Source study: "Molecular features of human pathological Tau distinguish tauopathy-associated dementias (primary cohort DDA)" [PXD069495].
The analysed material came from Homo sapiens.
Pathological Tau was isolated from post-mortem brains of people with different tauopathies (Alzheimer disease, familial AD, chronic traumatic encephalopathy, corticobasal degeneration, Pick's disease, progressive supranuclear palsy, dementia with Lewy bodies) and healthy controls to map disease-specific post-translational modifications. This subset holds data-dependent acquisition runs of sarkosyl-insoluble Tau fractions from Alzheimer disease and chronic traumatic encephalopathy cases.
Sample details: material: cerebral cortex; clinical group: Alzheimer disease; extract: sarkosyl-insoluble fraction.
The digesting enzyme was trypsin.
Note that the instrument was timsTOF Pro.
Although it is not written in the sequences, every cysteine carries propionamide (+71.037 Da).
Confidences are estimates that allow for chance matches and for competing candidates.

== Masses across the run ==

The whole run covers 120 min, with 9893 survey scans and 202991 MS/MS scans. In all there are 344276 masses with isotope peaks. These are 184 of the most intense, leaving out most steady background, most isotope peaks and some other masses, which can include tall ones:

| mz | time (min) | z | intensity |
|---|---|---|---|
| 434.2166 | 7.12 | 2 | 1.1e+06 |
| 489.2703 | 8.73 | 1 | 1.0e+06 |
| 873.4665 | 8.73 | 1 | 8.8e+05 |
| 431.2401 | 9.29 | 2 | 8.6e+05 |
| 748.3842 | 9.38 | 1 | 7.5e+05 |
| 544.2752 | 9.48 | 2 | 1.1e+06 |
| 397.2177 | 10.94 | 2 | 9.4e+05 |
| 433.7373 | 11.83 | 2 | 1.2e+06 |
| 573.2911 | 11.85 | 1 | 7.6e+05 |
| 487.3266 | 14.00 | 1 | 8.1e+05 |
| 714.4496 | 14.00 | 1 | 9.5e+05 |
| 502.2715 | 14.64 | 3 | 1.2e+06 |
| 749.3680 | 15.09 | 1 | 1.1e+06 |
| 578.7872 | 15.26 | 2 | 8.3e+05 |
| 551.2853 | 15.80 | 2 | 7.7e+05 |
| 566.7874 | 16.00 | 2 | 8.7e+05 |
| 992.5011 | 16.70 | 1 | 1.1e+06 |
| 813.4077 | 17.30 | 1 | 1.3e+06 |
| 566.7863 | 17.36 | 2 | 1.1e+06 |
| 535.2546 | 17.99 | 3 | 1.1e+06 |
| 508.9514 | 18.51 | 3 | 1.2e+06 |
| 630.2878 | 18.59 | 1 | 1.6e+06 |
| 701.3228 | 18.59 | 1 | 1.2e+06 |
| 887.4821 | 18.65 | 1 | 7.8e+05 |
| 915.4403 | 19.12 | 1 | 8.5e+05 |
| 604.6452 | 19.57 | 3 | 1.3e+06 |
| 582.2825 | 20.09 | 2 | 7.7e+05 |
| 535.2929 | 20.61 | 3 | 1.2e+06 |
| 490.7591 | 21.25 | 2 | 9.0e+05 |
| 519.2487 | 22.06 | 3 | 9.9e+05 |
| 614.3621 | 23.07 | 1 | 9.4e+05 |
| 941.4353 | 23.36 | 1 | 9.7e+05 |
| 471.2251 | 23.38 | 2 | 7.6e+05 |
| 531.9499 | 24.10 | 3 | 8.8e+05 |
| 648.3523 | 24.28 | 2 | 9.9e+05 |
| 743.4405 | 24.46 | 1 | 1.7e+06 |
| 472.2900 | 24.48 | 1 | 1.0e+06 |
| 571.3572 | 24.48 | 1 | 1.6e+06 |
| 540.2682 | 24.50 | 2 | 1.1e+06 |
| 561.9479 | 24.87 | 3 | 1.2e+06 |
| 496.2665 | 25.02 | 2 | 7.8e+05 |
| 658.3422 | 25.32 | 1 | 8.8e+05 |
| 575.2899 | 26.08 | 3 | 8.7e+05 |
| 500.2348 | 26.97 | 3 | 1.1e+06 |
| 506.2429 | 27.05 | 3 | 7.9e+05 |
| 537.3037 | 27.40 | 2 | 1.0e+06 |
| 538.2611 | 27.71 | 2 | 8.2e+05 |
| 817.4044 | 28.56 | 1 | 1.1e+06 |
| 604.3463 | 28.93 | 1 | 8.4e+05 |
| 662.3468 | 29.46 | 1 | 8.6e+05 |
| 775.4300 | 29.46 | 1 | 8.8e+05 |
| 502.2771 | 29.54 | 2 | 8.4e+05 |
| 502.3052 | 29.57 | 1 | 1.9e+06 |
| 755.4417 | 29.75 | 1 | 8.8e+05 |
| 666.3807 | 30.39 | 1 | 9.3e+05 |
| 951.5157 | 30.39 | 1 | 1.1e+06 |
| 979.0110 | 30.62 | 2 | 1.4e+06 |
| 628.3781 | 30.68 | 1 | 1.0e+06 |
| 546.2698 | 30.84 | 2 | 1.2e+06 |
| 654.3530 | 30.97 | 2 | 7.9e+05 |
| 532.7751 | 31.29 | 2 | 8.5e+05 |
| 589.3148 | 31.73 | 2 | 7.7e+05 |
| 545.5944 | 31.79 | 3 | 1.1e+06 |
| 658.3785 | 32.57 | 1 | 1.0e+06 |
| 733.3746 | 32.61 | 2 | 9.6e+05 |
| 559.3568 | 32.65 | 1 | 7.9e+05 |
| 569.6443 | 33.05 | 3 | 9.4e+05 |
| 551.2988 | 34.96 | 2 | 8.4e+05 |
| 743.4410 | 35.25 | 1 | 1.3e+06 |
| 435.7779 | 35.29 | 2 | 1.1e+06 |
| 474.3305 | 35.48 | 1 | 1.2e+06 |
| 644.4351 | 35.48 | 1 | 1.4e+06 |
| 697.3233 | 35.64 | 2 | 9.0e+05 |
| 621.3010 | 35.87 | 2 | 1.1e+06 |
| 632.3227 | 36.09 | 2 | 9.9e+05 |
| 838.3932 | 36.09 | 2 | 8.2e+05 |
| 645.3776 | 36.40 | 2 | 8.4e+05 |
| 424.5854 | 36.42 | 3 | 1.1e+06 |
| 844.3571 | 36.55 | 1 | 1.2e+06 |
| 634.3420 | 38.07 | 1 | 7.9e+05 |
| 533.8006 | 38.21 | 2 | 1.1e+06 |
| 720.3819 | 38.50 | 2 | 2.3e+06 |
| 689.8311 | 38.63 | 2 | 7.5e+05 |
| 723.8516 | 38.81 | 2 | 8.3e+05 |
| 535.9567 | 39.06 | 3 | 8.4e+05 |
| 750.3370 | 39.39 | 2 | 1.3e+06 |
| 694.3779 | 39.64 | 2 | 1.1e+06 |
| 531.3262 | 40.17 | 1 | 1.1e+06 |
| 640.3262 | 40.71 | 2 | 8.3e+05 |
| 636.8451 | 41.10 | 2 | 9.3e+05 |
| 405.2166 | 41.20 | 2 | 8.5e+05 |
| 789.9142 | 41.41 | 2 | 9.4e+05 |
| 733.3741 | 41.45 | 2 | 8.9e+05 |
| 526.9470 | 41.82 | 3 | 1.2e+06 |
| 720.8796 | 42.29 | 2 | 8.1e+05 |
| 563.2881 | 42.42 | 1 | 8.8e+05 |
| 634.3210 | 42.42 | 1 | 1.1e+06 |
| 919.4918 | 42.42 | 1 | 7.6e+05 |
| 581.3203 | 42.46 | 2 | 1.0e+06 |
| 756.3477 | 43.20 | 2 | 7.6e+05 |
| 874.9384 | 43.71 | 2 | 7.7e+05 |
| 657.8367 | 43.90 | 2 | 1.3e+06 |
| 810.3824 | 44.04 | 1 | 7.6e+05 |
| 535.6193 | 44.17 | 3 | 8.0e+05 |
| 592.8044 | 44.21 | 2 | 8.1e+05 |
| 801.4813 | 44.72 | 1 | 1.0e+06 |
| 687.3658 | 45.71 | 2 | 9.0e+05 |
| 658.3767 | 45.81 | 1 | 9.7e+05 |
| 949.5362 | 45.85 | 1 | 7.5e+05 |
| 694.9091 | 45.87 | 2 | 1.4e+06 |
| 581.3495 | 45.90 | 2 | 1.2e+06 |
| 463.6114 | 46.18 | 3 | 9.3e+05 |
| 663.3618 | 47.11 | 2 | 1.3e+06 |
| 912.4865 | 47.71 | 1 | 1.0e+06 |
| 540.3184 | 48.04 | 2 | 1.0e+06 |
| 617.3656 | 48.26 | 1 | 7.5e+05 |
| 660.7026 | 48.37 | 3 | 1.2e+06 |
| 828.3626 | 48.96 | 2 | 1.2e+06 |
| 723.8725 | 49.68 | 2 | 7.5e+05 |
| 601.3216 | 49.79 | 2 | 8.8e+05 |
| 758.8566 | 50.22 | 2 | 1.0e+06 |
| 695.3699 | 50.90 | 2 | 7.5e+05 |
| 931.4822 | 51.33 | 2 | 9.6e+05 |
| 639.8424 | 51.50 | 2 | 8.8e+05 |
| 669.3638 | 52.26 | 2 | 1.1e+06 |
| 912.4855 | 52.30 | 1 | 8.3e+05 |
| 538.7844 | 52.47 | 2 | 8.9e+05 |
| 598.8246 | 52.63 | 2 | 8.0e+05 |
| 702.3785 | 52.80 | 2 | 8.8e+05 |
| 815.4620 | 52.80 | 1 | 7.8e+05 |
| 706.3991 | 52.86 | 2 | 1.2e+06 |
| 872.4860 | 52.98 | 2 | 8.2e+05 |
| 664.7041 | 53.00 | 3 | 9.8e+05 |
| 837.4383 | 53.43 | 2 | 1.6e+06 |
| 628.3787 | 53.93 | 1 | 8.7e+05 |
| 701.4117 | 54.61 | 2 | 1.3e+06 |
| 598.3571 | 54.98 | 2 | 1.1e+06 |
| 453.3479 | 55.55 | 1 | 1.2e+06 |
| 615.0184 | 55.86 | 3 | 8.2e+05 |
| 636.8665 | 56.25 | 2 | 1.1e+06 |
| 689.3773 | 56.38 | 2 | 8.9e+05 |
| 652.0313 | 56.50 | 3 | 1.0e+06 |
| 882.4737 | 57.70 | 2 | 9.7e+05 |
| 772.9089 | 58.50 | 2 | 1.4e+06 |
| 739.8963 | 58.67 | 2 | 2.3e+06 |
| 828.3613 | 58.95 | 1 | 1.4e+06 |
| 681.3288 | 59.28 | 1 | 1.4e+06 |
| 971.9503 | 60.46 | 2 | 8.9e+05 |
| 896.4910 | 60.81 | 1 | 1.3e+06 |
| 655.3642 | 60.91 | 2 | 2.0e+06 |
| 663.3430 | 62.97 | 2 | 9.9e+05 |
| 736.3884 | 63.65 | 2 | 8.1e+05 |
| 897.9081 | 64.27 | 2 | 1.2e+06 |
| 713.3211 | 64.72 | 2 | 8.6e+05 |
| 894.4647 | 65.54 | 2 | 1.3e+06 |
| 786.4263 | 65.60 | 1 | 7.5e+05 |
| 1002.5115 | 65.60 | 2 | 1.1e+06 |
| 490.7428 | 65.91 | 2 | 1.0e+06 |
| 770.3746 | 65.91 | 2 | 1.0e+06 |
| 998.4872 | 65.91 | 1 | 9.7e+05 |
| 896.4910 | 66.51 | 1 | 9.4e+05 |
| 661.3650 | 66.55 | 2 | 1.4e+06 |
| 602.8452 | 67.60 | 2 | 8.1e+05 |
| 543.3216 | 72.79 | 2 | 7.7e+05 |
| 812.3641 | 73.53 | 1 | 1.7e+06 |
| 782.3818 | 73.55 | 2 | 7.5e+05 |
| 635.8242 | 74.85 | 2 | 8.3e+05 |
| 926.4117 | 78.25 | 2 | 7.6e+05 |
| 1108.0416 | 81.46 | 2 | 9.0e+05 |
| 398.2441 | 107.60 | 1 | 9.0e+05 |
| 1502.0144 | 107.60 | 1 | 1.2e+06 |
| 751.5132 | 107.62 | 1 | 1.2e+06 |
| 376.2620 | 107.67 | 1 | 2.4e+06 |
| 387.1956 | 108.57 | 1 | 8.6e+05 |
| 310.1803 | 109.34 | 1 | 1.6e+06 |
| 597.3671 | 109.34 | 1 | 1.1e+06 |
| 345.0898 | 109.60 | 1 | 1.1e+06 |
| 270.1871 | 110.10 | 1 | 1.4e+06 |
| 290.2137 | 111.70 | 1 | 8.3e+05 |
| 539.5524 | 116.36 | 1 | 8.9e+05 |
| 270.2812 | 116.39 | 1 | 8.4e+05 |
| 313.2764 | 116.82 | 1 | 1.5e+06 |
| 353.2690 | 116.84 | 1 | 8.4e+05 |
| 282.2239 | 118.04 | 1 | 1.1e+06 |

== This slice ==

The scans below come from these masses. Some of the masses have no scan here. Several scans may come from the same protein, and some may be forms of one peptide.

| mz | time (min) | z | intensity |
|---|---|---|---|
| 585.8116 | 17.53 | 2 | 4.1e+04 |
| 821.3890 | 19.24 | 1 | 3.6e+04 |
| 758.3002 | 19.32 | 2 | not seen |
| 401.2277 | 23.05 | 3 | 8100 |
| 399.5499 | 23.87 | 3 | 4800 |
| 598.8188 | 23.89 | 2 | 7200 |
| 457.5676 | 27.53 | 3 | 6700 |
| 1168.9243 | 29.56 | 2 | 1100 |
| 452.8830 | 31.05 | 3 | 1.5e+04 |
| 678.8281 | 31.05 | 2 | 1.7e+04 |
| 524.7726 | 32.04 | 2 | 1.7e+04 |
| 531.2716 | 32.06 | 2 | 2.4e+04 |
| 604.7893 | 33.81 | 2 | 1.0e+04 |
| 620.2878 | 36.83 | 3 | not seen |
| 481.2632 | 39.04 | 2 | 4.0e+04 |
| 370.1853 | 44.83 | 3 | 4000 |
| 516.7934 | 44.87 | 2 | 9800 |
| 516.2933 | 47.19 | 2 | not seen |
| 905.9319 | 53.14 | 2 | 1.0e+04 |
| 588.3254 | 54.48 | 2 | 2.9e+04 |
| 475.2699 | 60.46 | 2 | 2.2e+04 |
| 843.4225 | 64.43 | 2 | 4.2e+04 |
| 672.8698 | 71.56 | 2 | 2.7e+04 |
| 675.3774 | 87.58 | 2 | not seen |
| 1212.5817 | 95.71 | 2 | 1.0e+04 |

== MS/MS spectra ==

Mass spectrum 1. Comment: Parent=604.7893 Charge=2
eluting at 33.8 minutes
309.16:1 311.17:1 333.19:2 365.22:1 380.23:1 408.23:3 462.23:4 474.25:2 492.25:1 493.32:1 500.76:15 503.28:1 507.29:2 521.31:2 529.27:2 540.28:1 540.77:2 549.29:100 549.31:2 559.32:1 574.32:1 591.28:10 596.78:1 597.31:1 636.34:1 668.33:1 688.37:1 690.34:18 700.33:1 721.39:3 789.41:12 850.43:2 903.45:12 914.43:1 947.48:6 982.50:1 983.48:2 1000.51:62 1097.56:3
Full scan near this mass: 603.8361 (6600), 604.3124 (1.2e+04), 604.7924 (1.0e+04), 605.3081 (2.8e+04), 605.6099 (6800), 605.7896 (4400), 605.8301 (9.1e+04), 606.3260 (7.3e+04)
Proposed peptide: M[Oxidation]NPEFADQIK
Match probability: 90%
Not ruled out: none
Peak assignments:
ion	m/z
y8 2+	474.25
y4	503.28
y5	574.32
y6	721.39
y7	850.43
y8	947.48

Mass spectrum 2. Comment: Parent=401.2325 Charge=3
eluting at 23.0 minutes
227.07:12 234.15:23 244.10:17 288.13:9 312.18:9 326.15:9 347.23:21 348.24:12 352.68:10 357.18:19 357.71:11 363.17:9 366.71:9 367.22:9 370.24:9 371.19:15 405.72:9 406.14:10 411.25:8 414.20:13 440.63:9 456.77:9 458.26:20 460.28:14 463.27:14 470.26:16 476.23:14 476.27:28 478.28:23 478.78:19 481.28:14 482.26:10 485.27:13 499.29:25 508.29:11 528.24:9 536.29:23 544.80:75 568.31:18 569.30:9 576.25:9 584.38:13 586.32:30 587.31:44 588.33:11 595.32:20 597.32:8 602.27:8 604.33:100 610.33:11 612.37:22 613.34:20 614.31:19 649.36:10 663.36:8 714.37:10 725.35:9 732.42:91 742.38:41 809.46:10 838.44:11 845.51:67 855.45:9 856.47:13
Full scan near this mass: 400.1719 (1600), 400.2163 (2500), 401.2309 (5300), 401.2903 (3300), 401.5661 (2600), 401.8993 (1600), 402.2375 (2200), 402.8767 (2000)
Proposed peptide: IDQLKQELSK
Match probability: 99%
Not ruled out: none
Peak assignments:
ion	m/z
y2	234.15
int. DQ	244.10
y3	347.23
b3	357.18
y6-H2O 2+	357.71
y6 2+	366.71
int. QEL	371.19
y4-H2O	458.26
b4	470.26
y4	476.27
y8-H2O 2+	478.28
y8-NH3 2+	478.78
int. DQLK	485.27
int. LKQE	499.29
y9-NH3 2+	536.29
y9 2+	544.80
y5-H2O	586.32
y5-NH3	587.31
y5	604.33
y6	732.42
b7-NH3	838.44
y7	845.51
b7	855.45

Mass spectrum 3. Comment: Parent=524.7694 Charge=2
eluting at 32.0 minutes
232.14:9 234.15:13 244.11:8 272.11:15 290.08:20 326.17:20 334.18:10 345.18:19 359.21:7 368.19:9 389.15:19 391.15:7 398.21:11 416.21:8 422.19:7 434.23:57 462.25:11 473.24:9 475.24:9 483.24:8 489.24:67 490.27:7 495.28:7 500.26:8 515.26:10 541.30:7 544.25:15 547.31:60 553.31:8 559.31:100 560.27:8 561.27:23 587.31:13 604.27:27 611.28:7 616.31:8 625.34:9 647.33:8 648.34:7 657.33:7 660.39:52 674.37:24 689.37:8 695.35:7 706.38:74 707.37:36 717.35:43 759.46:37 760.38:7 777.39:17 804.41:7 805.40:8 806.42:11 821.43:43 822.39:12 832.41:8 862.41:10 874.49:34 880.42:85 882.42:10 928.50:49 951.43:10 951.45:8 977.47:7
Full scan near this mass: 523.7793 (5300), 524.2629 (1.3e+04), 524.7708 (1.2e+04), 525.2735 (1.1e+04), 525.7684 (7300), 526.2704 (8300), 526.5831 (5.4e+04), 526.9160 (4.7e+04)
Proposed peptide: CDVLIGETK
Match probability: 99%
Not ruled out: none
Peak assignments:
ion	m/z
b2	290.08
b3	389.15
y4	434.23
y5	547.31
y6	660.39
y7	759.46
y8	874.49

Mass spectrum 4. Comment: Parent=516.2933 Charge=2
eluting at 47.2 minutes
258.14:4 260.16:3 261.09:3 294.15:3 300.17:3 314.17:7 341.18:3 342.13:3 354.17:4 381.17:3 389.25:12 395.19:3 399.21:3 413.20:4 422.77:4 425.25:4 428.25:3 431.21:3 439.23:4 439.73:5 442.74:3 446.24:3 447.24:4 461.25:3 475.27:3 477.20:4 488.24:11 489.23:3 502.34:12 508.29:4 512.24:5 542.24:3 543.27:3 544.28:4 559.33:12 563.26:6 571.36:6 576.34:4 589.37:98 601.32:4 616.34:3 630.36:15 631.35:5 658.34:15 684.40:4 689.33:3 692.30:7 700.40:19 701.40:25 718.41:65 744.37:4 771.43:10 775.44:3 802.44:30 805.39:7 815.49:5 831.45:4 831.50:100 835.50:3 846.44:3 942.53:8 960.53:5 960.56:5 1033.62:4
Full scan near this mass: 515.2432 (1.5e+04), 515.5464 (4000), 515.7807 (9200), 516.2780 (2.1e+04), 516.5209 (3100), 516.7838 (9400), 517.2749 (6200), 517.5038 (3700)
Proposed peptide: AELESLTLR
Match probability: 99%
Not ruled out: none
Peak assignments:
ion	m/z
b3	314.17
y3	389.25
y4	502.34
b5-H2O	512.24
y5-H2O	571.36
y5	589.37
y6-H2O	700.40
y6	718.41
y7	831.50
y8-H2O	942.53
y8	960.53

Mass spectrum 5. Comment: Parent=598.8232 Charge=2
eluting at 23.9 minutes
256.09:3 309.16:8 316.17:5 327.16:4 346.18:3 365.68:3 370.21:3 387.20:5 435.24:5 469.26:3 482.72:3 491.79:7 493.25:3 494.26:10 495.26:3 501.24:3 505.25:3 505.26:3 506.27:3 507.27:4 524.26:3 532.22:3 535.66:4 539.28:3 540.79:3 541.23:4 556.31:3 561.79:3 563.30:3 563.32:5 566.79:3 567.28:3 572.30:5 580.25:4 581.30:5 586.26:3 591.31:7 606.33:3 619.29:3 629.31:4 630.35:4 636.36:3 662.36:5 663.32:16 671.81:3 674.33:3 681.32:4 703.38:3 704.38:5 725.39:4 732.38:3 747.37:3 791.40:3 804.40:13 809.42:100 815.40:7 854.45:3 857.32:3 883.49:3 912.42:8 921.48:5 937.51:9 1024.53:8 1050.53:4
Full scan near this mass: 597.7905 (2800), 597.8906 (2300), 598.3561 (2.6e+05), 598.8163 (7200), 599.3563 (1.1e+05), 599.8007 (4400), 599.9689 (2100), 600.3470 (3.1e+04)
Proposed peptide: ATSKPAFFAEK
Match probability: 99%
Not ruled out: none
Peak assignments:
ion	m/z
int. PAF	316.17
b4-H2O	370.21
y8 2+	469.26
y4	494.26
b6-NH3	539.28
b6	556.31
y10 2+	563.30
int. PAFFAE	663.32
b7	703.38
y7-H2O	791.40
y7	809.42
b9	921.48
y8	937.51
y9	1024.53
b10	1050.53

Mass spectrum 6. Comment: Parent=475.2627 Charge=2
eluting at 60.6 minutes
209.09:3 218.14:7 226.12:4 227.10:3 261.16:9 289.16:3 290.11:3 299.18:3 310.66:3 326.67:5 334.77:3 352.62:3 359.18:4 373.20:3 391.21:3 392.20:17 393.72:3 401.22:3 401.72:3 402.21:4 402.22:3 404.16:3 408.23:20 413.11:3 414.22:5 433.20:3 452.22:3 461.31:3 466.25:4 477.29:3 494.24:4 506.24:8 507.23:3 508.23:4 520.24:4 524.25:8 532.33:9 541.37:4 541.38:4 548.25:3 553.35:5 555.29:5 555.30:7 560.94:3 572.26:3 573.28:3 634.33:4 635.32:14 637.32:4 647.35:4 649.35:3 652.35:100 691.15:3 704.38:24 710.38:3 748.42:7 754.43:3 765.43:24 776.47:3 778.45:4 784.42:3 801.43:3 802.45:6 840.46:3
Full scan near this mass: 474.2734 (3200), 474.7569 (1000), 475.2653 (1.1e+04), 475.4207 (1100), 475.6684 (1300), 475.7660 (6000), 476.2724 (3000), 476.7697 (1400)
Proposed peptide: SPIPFFNK
Match probability: 99%
Not ruled out: none
Peak assignments:
ion	m/z
y2	261.16
y5 2+	326.67
int. PFF	392.20
y3	408.23
parent-H2O 2+	466.25
int. PFFN	506.24
y4	555.30
y5-NH3	635.32
y5	652.35
y6	765.43

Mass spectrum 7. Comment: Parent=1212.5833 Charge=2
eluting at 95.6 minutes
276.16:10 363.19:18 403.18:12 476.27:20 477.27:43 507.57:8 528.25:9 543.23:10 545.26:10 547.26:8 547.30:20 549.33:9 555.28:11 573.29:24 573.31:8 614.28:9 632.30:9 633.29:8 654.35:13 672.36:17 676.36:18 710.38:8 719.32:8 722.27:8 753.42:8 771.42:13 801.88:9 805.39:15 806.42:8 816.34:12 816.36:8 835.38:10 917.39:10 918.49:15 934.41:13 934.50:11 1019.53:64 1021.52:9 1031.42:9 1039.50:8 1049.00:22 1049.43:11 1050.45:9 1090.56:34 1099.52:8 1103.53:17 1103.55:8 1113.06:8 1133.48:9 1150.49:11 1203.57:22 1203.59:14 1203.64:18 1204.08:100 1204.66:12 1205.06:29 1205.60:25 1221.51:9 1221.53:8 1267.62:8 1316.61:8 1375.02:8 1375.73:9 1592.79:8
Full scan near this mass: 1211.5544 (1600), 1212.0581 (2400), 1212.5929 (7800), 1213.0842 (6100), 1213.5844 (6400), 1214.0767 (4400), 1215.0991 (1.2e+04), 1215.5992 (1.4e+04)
Proposed peptide: SLQTDSSNTDTALATLEEALSEK
Match probability: 99%
Not ruled out: none
Peak assignments:
ion	m/z
y2	276.16
y3	363.19
y4	476.27
b5	545.26
y5	547.30
b6-H2O	614.28
b6	632.30
y6	676.36
b7	719.32
y7	805.39
b8-NH3	816.34
b9-NH3	917.39
y8	918.49
b9	934.41
y9	1019.53
b10-H2O	1031.42
y20-H2O 2+	1039.50
b10	1049.43
y10	1090.56
y21-H2O 2+	1103.53
b11-NH3	1133.48
b11	1150.49
parent-H2O 2+	1203.57
y11	1203.64
parent-NH3 2+	1204.08
b12	1221.51
b13-H2O	1316.61
y13	1375.73

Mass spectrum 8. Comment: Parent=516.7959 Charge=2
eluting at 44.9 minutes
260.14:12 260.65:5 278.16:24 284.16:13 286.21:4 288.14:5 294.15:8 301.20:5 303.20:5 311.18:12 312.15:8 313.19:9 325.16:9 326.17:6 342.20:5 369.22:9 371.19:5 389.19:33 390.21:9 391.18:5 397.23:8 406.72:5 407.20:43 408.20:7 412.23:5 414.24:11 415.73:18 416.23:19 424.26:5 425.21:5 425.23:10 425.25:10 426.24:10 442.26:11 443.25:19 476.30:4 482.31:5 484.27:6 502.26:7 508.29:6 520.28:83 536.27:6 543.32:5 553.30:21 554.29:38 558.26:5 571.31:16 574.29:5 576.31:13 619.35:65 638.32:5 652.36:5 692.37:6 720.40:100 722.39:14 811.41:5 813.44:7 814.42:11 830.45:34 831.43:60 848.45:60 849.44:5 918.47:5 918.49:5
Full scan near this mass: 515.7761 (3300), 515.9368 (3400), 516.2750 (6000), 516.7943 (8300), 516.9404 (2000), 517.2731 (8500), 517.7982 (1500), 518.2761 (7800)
Proposed peptide: ALQTVIEMK
Match probability: 99%
Not ruled out: none
Peak assignments:
ion	m/z
y2-H2O	260.14
y4 2+	260.65
y2	278.16
b3	313.19
y3-H2O	389.19
y3	407.20
b4	414.24
y7-H2O 2+	415.73
int. TVIE	443.25
y4-H2O	502.26
y4	520.28
y5	619.35
y6	720.40
y7-H2O	830.45
y7-NH3	831.43
y7	848.45

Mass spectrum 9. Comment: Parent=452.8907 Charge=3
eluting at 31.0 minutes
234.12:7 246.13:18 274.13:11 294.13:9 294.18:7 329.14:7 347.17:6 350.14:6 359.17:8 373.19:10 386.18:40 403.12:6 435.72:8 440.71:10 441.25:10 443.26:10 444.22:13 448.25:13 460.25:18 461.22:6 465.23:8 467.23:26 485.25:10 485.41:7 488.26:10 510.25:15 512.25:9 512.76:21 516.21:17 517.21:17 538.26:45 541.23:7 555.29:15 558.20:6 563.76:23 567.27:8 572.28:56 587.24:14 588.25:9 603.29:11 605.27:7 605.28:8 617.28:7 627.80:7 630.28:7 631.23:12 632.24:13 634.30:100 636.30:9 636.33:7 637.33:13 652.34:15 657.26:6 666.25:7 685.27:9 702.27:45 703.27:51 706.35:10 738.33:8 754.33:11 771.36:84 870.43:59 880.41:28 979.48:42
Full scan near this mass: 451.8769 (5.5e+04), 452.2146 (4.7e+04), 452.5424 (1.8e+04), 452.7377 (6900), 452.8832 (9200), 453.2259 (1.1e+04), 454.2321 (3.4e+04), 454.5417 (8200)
Proposed peptide: NVCVVHCLDGR
Match probability: 99%
Not ruled out: none
Peak assignments:
ion	m/z
y3	347.17
int. VCV	373.19
y6 2+	386.18
y7 2+	435.72
y4	460.25
y8 2+	485.25
int. CVVH	510.25
y9-NH3 2+	563.76
y9 2+	572.28
y5-NH3	617.28
y5	634.30
y6-NH3	754.33
y6	771.36
y7	870.43

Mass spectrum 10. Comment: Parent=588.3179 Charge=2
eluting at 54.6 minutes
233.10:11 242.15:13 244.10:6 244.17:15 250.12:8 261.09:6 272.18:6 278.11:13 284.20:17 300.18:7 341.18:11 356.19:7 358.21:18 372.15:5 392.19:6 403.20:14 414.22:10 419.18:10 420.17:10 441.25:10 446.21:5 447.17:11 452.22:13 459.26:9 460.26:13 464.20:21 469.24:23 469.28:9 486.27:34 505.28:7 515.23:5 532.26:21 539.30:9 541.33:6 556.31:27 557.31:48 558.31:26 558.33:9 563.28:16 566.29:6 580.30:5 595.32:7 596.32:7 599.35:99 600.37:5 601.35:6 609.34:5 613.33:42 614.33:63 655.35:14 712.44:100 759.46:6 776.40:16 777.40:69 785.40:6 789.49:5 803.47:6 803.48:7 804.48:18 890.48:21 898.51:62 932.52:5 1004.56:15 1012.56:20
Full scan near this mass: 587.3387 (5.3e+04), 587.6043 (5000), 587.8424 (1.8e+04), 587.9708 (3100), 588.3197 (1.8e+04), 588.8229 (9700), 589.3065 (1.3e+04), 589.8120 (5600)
Proposed peptide: YNWLLQNPK
Match probability: 99%
Not ruled out: none
Peak assignments:
ion	m/z
y2	244.17
a2	250.12
b2	278.11
y5 2+	300.18
y3-NH3	341.18
y3	358.21
int. NWL	414.22
y7-NH3 2+	441.25
b3-NH3	447.17
b3	464.20
y4-NH3	469.24
int. LLQN	469.28
y4	486.27
y5	599.35
y6	712.44
y7	898.51
y8	1012.56

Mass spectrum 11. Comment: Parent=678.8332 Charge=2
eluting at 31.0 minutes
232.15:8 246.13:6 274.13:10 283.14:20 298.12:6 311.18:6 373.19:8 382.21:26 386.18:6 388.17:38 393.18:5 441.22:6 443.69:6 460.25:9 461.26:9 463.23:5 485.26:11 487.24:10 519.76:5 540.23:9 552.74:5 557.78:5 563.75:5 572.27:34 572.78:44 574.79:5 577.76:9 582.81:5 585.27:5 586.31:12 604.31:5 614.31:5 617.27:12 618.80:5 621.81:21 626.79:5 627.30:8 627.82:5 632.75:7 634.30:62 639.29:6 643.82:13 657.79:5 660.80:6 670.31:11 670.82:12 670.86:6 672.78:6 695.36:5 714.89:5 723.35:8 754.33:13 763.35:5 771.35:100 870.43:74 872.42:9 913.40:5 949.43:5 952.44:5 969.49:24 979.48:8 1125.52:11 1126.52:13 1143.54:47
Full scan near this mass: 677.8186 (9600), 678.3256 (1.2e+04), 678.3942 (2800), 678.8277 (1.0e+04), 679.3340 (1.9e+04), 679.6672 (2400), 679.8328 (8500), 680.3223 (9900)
Same neutral mass as scan 9, in a different charge state and at about the same time. The peaks in common include that scan's y4, y5, y6, y6 2+, y7, y8 2+ and y9 2+.
Proposed peptide: NVCVVHCLDGR
Match probability: 99%
Not ruled out: none
Peak assignments:
ion	m/z
int. VCV	373.19
y6 2+	386.18
b3	388.17
y4	460.25
y8 2+	485.26
b4	487.24
y9-NH3 2+	563.75
y9 2+	572.27
y9 2+ M+1	572.78
b5	586.31
y5-NH3	617.27
y10 2+	621.81
y5	634.30
parent-NH3 2+	670.31
parent-NH3 2+ M+1	670.82
b6	723.35
y6-NH3	754.33
y6	771.35
y7	870.43
y8	969.49
b9	1125.52
y9-NH3	1126.52
y9	1143.54

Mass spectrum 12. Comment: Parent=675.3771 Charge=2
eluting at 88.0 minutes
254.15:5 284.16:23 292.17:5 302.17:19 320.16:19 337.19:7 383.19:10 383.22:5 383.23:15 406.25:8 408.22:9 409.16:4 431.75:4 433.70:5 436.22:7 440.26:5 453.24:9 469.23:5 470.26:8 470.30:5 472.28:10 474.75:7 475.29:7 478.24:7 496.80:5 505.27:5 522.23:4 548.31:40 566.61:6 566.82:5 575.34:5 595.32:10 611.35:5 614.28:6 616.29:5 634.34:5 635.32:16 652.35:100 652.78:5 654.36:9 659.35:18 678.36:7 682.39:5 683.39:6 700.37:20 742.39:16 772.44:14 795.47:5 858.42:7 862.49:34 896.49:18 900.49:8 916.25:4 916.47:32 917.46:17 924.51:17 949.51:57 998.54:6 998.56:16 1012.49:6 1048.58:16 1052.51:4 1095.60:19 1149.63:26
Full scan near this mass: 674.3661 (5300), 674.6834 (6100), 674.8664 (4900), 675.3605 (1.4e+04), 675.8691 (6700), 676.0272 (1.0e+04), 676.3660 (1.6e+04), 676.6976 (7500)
Proposed peptide: SITVSPIPFFNK
Match probability: 99%
Not ruled out: none
Peak assignments:
ion	m/z
b3-H2O	284.16
b3	302.17
y6 2+	383.22
b4-H2O	383.23
y3	408.22
b5-H2O	470.26
y5-NH3	635.32
y5	652.35
y7	862.49
y8	949.51
y9	1048.58
y10	1149.63

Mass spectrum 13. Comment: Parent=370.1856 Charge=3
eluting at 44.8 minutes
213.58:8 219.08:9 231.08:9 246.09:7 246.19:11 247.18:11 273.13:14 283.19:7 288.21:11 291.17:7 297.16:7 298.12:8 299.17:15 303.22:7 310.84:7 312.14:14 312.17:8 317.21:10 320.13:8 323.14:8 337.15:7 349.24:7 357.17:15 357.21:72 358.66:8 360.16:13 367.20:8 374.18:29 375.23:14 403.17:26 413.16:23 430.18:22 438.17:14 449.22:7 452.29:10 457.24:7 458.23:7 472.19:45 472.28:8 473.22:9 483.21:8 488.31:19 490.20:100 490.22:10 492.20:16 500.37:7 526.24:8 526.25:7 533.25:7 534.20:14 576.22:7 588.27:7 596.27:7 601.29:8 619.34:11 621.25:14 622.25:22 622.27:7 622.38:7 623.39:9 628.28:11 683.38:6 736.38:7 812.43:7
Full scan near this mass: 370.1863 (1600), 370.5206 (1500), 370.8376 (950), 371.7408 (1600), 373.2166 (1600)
Proposed peptide: DMKDMLEVK
Match probability: 85%
Not ruled out: none
Peak assignments:
ion	m/z
a2	219.08
y3-H2O	357.21
b6-H2O 2+	358.66
int. DML	360.16
y3	375.23
b4-H2O	472.19
y4	488.31
b4	490.20
y5	619.34
b5	621.25

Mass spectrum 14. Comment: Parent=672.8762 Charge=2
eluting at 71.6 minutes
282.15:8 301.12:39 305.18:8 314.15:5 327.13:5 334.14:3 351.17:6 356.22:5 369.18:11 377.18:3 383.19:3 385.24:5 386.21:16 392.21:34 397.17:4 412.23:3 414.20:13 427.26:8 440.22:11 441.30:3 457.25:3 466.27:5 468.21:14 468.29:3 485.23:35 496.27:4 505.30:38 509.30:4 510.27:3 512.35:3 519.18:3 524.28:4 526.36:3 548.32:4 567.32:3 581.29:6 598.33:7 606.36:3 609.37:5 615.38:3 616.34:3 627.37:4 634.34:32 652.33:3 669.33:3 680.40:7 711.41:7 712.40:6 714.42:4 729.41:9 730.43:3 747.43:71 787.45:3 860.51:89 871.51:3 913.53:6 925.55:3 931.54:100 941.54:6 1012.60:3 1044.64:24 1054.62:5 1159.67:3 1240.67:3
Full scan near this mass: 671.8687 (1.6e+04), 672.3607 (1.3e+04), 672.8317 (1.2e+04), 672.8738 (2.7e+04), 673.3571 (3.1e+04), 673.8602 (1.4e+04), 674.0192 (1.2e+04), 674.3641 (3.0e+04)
Proposed peptide: DANIALLELSASK
Match probability: 99%
Not ruled out: none
Peak assignments:
ion	m/z
b3	301.12
y3	305.18
int. LLE	356.22
a4	386.21
y4	392.21
b4-NH3	397.17
b4	414.20
b5-NH3	468.21
b5	485.23
y5	505.30
b6-NH3	581.29
b6	598.33
y6-H2O	616.34
y6	634.34
b7	711.41
y7-H2O	729.41
y7	747.43
y8	860.51
y9-H2O	913.53
y9	931.54
y10	1044.64

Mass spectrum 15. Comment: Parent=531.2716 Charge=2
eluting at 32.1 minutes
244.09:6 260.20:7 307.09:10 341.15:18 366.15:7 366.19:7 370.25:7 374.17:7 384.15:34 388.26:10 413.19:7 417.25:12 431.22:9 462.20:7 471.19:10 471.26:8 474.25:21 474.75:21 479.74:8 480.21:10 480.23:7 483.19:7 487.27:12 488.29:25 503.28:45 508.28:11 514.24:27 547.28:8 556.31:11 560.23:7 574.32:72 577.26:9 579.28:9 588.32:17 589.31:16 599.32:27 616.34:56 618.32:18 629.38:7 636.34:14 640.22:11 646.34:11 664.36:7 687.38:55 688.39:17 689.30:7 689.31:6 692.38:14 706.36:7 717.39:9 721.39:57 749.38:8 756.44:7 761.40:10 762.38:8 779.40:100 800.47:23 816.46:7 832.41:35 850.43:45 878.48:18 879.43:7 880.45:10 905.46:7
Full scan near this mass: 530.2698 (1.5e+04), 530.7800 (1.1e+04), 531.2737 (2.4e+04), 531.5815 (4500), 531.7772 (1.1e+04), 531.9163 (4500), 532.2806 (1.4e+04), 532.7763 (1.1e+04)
Compared with scan 1, the neutral mass is about 147.04 Da lighter. The peaks in common include that scan's y4, y5, y6, y7 and y8 2+.
Proposed peptide: NPEFADQIK
Match probability: 99%
Not ruled out: none
Peak assignments:
ion	m/z
y2	260.20
b3	341.15
y3-H2O	370.25
int. PEF	374.17
y3	388.26
y8 2+	474.25
y8 2+ M+1	474.75
y4	503.28
y5-H2O	556.31
y5	574.32
y6	721.39
y7-H2O	832.41
y7	850.43

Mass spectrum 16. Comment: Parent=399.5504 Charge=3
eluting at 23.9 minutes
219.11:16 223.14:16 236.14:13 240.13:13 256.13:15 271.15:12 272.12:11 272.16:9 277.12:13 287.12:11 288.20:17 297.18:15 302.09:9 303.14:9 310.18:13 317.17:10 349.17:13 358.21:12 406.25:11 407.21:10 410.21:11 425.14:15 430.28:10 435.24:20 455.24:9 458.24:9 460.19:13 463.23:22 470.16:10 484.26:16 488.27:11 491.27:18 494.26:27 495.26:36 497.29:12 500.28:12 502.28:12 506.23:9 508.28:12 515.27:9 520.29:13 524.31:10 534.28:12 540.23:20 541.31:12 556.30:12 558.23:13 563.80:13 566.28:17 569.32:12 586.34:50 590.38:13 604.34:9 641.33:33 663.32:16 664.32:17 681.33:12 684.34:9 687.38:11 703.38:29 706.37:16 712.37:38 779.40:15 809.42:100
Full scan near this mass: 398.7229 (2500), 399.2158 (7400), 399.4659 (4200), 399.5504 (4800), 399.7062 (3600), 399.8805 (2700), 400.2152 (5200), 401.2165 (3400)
Same neutral mass as scan 5, at another charge and at about the same time. Recurring here: scan 5's b7, y4 and y7.
Proposed peptide: ATSKPAFFAEK
Match probability: 75%
Not ruled out: none
Peak assignments:
ion	m/z
int. PAFF	463.23
y4	494.26
y5	641.33
b7	703.38
y6	712.37
y7	809.42

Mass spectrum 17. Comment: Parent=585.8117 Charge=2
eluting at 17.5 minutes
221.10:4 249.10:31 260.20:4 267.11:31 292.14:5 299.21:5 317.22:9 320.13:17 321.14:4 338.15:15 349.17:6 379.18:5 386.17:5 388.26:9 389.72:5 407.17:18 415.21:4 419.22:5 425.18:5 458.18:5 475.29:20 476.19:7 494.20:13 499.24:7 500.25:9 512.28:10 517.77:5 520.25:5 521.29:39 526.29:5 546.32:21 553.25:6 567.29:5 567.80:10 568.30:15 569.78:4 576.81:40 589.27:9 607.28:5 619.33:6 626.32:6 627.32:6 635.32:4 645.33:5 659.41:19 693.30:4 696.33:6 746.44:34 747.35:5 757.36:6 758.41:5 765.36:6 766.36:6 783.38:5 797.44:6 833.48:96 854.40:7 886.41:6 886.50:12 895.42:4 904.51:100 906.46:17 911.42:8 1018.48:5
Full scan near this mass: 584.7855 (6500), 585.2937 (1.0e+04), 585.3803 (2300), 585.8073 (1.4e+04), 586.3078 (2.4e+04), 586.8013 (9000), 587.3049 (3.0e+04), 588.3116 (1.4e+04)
Proposed peptide: EHASSLASAGLK
Match probability: 99%
Not ruled out: none
Peak assignments:
ion	m/z
b2-H2O	249.10
b2	267.11
y3-H2O	299.21
y3	317.22
b3-H2O	320.13
b3	338.15
y4	388.26
b4-H2O	407.17
b4	425.18
y5	475.29
b5-H2O	494.20
y11-H2O 2+	512.28
y11 2+	521.29
y6	546.32
parent-H2O 2+	576.81
b6-H2O	607.28
y7	659.41
b7	696.33
y8	746.44
b8-H2O	765.36
y9	833.48
b9	854.40
y10-H2O	886.50
y10	904.51
b10	911.42

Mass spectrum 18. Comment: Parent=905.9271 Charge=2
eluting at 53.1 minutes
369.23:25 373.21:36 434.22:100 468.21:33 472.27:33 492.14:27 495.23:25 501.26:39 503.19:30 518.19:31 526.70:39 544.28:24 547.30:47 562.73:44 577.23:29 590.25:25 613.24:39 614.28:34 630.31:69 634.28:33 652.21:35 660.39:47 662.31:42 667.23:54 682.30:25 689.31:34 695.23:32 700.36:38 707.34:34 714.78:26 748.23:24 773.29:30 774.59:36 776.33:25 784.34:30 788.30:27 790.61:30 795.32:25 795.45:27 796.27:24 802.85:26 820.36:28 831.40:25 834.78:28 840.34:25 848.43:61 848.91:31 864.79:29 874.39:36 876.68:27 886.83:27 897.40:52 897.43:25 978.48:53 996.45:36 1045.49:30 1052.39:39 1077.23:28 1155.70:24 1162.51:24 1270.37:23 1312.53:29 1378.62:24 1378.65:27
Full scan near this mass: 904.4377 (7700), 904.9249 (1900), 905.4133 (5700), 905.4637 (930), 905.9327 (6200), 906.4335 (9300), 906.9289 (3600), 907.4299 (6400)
Proposed peptide: N[Deamidated]GCRPYCDVLIGETK
Match probability: 30%
Not ruled out: NGCR[Deamidated]PYCDVLIGETK 5%
The fragments leave the site open.
Peak assignments for the first candidate:
ion	m/z
y4	434.22
b8-NH3 2+	518.19
b8 2+	526.70
y6	660.39
b11 2+	689.31
b8	1052.39

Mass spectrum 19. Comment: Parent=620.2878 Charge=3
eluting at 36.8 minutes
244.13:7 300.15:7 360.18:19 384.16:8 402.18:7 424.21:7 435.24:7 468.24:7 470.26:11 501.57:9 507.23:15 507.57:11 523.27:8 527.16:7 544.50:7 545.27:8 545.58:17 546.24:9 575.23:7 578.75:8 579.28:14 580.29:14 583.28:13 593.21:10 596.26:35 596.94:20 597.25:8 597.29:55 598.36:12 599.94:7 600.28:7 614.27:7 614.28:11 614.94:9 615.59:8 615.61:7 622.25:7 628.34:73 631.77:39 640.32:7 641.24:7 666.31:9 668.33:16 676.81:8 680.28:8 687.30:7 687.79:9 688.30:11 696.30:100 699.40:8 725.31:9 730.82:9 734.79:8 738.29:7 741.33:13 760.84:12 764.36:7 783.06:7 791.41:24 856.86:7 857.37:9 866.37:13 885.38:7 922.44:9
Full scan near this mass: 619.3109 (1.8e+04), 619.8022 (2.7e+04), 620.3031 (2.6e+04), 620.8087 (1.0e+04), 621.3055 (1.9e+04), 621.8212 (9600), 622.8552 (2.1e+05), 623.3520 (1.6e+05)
Proposed peptide: [Gln->pyro-Glu]-QLDKEASYYRDECGK
Match probability: 99%
Not ruled out: none
Peak assignments:
ion	m/z
b4	468.24
y4	507.23
y13 3+	545.58
b5-H2O	579.28
y9 2+	596.26
b5	597.29
parent-H2O 3+	614.28
y5	622.25
y10 2+	631.77
b6	668.33
b11 2+	676.81
y11-H2O 2+	687.30
y11-NH3 2+	687.79
y11-NH3 2+ M+1	688.30
y11 2+	696.30
b12 2+	741.33
b14 2+	856.86
b14 2+ M+1	857.37

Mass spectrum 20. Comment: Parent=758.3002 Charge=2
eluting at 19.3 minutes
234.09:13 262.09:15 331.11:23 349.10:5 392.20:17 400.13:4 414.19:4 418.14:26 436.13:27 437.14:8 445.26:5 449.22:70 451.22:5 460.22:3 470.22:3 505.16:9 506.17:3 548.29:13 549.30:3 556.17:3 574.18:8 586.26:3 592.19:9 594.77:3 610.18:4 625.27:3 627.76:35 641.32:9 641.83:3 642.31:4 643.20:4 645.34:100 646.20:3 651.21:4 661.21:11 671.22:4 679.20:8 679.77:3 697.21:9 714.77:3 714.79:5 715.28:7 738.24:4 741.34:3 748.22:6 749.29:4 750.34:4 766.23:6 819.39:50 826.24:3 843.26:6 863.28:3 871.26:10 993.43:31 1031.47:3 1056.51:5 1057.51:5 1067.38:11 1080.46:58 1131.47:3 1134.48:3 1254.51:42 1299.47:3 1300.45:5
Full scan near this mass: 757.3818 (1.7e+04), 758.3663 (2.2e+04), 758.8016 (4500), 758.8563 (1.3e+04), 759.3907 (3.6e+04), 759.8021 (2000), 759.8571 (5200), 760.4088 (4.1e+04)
Proposed peptide: SCCSCCPVGCAK
Match probability: 99%
Not ruled out: none
Peak assignments:
ion	m/z
a2	234.09
b2	262.09
int. CC	349.10
y3	392.20
b3	436.13
y4	449.22
b4-H2O	505.16
y5	548.29
int. CCSC	610.18
y10 2+	627.76
y6	645.34
b5-H2O	679.20
b5	697.21
y11 2+	714.79
y11 2+ M+1	715.28
parent-H2O 2+	749.29
y7	819.39
a6	843.26
b6	871.26
y8	993.43
b8	1067.38
y9	1080.46
y10	1254.51

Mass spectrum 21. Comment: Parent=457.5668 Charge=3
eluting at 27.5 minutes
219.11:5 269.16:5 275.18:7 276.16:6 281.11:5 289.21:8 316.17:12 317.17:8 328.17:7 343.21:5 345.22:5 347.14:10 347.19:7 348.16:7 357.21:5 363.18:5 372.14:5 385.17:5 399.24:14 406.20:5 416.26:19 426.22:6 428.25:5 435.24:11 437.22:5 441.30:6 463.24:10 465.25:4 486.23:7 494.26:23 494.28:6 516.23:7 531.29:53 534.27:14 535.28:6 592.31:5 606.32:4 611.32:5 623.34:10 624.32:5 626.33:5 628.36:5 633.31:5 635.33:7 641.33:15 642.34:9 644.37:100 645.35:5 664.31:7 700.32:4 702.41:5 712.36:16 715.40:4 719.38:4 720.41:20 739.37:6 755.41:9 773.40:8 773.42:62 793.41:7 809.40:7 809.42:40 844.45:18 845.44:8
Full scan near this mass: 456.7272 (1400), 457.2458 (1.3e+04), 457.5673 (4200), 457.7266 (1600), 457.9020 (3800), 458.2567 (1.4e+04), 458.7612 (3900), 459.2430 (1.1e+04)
Proposed peptide: CATSKPAFFAEK
Match probability: 99%
Not ruled out: none
Peak assignments:
ion	m/z
b3	347.14
y3	347.19
y4	494.26
y5	641.33
y6	712.36
y7	809.42

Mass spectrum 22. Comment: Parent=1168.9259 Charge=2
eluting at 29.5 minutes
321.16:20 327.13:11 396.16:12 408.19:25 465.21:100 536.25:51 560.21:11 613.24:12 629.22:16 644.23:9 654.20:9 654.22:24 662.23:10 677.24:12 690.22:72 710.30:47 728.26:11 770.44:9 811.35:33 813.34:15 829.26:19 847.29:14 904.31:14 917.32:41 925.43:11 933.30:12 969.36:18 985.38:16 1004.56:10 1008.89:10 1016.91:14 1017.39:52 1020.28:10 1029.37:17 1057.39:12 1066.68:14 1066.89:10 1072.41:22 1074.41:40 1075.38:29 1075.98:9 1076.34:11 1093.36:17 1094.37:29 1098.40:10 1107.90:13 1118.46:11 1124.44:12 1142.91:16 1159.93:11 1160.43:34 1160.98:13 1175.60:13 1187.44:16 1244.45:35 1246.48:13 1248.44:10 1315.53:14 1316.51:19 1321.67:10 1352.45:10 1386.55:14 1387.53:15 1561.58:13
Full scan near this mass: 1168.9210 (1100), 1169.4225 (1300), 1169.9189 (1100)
Proposed peptide: [Acetyl]-M[Oxidation]DPNCSCAAGDSCTCAGSCK
Match probability: 99%
Not ruled out: none
Peak assignments:
ion	m/z
y2	321.16
int. DPN	327.13
y3	408.19
y4	465.21
y5	536.25
a5	662.23
b5	690.22
y6	710.30
y7	811.35
b7-H2O	933.30
y8	985.38
y9	1072.41
y19 2+	1074.41
b9-H2O	1075.38
b9-NH3	1076.34
b9	1093.36
parent-H2O 2+	1159.93
parent-NH3 2+	1160.43
y10	1187.44
y11	1244.45
y12	1315.53
b12	1352.45
y13	1386.55

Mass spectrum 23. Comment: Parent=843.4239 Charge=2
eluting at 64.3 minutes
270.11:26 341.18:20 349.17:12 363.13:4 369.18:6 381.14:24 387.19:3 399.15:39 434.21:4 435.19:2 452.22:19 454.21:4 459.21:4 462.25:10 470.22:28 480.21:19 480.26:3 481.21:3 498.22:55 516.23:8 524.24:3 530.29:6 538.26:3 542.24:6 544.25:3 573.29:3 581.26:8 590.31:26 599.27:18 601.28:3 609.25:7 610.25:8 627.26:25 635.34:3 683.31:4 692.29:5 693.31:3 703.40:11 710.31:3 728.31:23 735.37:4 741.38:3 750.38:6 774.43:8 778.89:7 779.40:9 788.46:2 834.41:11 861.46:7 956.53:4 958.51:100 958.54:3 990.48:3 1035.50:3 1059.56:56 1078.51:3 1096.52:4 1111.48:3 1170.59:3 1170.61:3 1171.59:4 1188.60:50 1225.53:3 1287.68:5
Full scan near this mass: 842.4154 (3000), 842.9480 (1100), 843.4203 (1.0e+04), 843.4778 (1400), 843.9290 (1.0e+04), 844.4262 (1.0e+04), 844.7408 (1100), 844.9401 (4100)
Proposed peptide: [Acetyl]-SGPDVETPSAIQICR
Match probability: 99%
Not ruled out: none
Peak assignments:
ion	m/z
int. GPD	270.11
y2	349.17
int. GPDV	369.18
b4-H2O	381.14
b4	399.15
y3	462.25
a5	470.22
b5-H2O	480.21
b5	498.22
y9 2+	530.29
y4	590.31
a6	599.27
b6-H2O	609.25
b6	627.26
y11-H2O 2+	635.34
y5	703.40
b7-H2O	710.31
b7	728.31
y13-H2O 2+	741.38
y13 2+	750.38
y6	774.43
y14 2+	778.89
parent-H2O 2+	834.41
y7	861.46
y8	958.51
y9	1059.56
b11-H2O	1078.51
b11	1096.52
y10-H2O	1170.59
y10-NH3	1171.59
y10	1188.60
y11	1287.68

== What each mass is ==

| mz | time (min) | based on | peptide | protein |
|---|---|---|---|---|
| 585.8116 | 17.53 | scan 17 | EHASSLASAGLK | ERC2 |
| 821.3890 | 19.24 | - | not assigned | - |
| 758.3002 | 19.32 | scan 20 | SCCSCCPVGCAK | MT2A (or a close relative) |
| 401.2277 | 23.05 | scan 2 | IDQLKQELSK | ERC2 |
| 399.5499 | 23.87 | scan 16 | ATSKPAFFAEK (uncertain) | ANXA1, if the peptide is right |
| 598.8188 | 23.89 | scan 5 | ATSKPAFFAEK | ANXA1 |
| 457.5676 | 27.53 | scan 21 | CATSKPAFFAEK | ANXA1 |
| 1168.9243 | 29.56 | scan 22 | [Acetyl]-M[Oxidation]DPNCSCAAGDSCTCAGSCK | MT2A |
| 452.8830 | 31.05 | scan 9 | NVCVVHCLDGR | DNAJC6 |
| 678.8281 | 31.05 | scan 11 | NVCVVHCLDGR | DNAJC6 |
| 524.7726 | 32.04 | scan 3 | CDVLIGETK | DNAJC6 |
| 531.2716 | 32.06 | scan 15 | NPEFADQIK | ERC2 |
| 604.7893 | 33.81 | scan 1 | M[Oxidation]NPEFADQIK | ERC2 |
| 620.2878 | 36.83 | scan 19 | [Gln->pyro-Glu]-QLDKEASYYRDECGK | ERC2 |
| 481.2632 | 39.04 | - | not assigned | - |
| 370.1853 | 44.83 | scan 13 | DMKDMLEVK | ERC2 |
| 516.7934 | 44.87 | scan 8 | ALQTVIEMK | ERC2 (or a close relative) |
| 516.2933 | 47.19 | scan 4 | AELESLTLR | ERC2 |
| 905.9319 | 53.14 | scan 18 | N[Deamidated]GCRPYCDVLIGETK (only a guess) | DNAJC6, if the peptide is right |
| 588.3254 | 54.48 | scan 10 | YNWLLQNPK | DNAJC6 |
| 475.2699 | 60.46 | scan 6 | SPIPFFNK | DNAJC6 |
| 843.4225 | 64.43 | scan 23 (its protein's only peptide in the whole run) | [Acetyl]-SGPDVETPSAIQICR | ACOT7 (or a close relative) (rests on one peptide) |
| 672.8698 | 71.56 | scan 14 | DANIALLELSASK | ERC2 |
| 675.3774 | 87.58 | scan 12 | SITVSPIPFFNK | DNAJC6 |
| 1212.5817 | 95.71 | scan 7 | SLQTDSSNTDTALATLEEALSEK | ERC2 |

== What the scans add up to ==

- Scans 1, 2, 4, 7, 8, 13, 14, 15, 17 and 19: 10 peptides of ERC protein 2 (ERC2, O15083). These scans cover residues 375-383, 436-445, 529-537, 571-593, 648-659, 697-721, 748-756 and 867-879 of its 957 residues. 1 of the peptides could also come from a close relative.
- Scans 3, 6, 9, 10, 11 and 12: 5 peptides of Auxilin (DNAJC6, O75061). These scans cover residues 149-168, 235-246 and 255-263 of its 913 residues. Scan 18 may belong here too.
- Scans 5 and 21: 2 peptides of Annexin A1 (ANXA1, P04083). These scans cover residues 270-281 of its 346 residues. Scan 16 may belong here too.
- Scans 20 and 22: 2 peptides of Metallothionein-2 (MT2A, P02795). These scans cover residues 1-20 and 32-43 of its 61 residues. 1 of the peptides could also come from a close relative.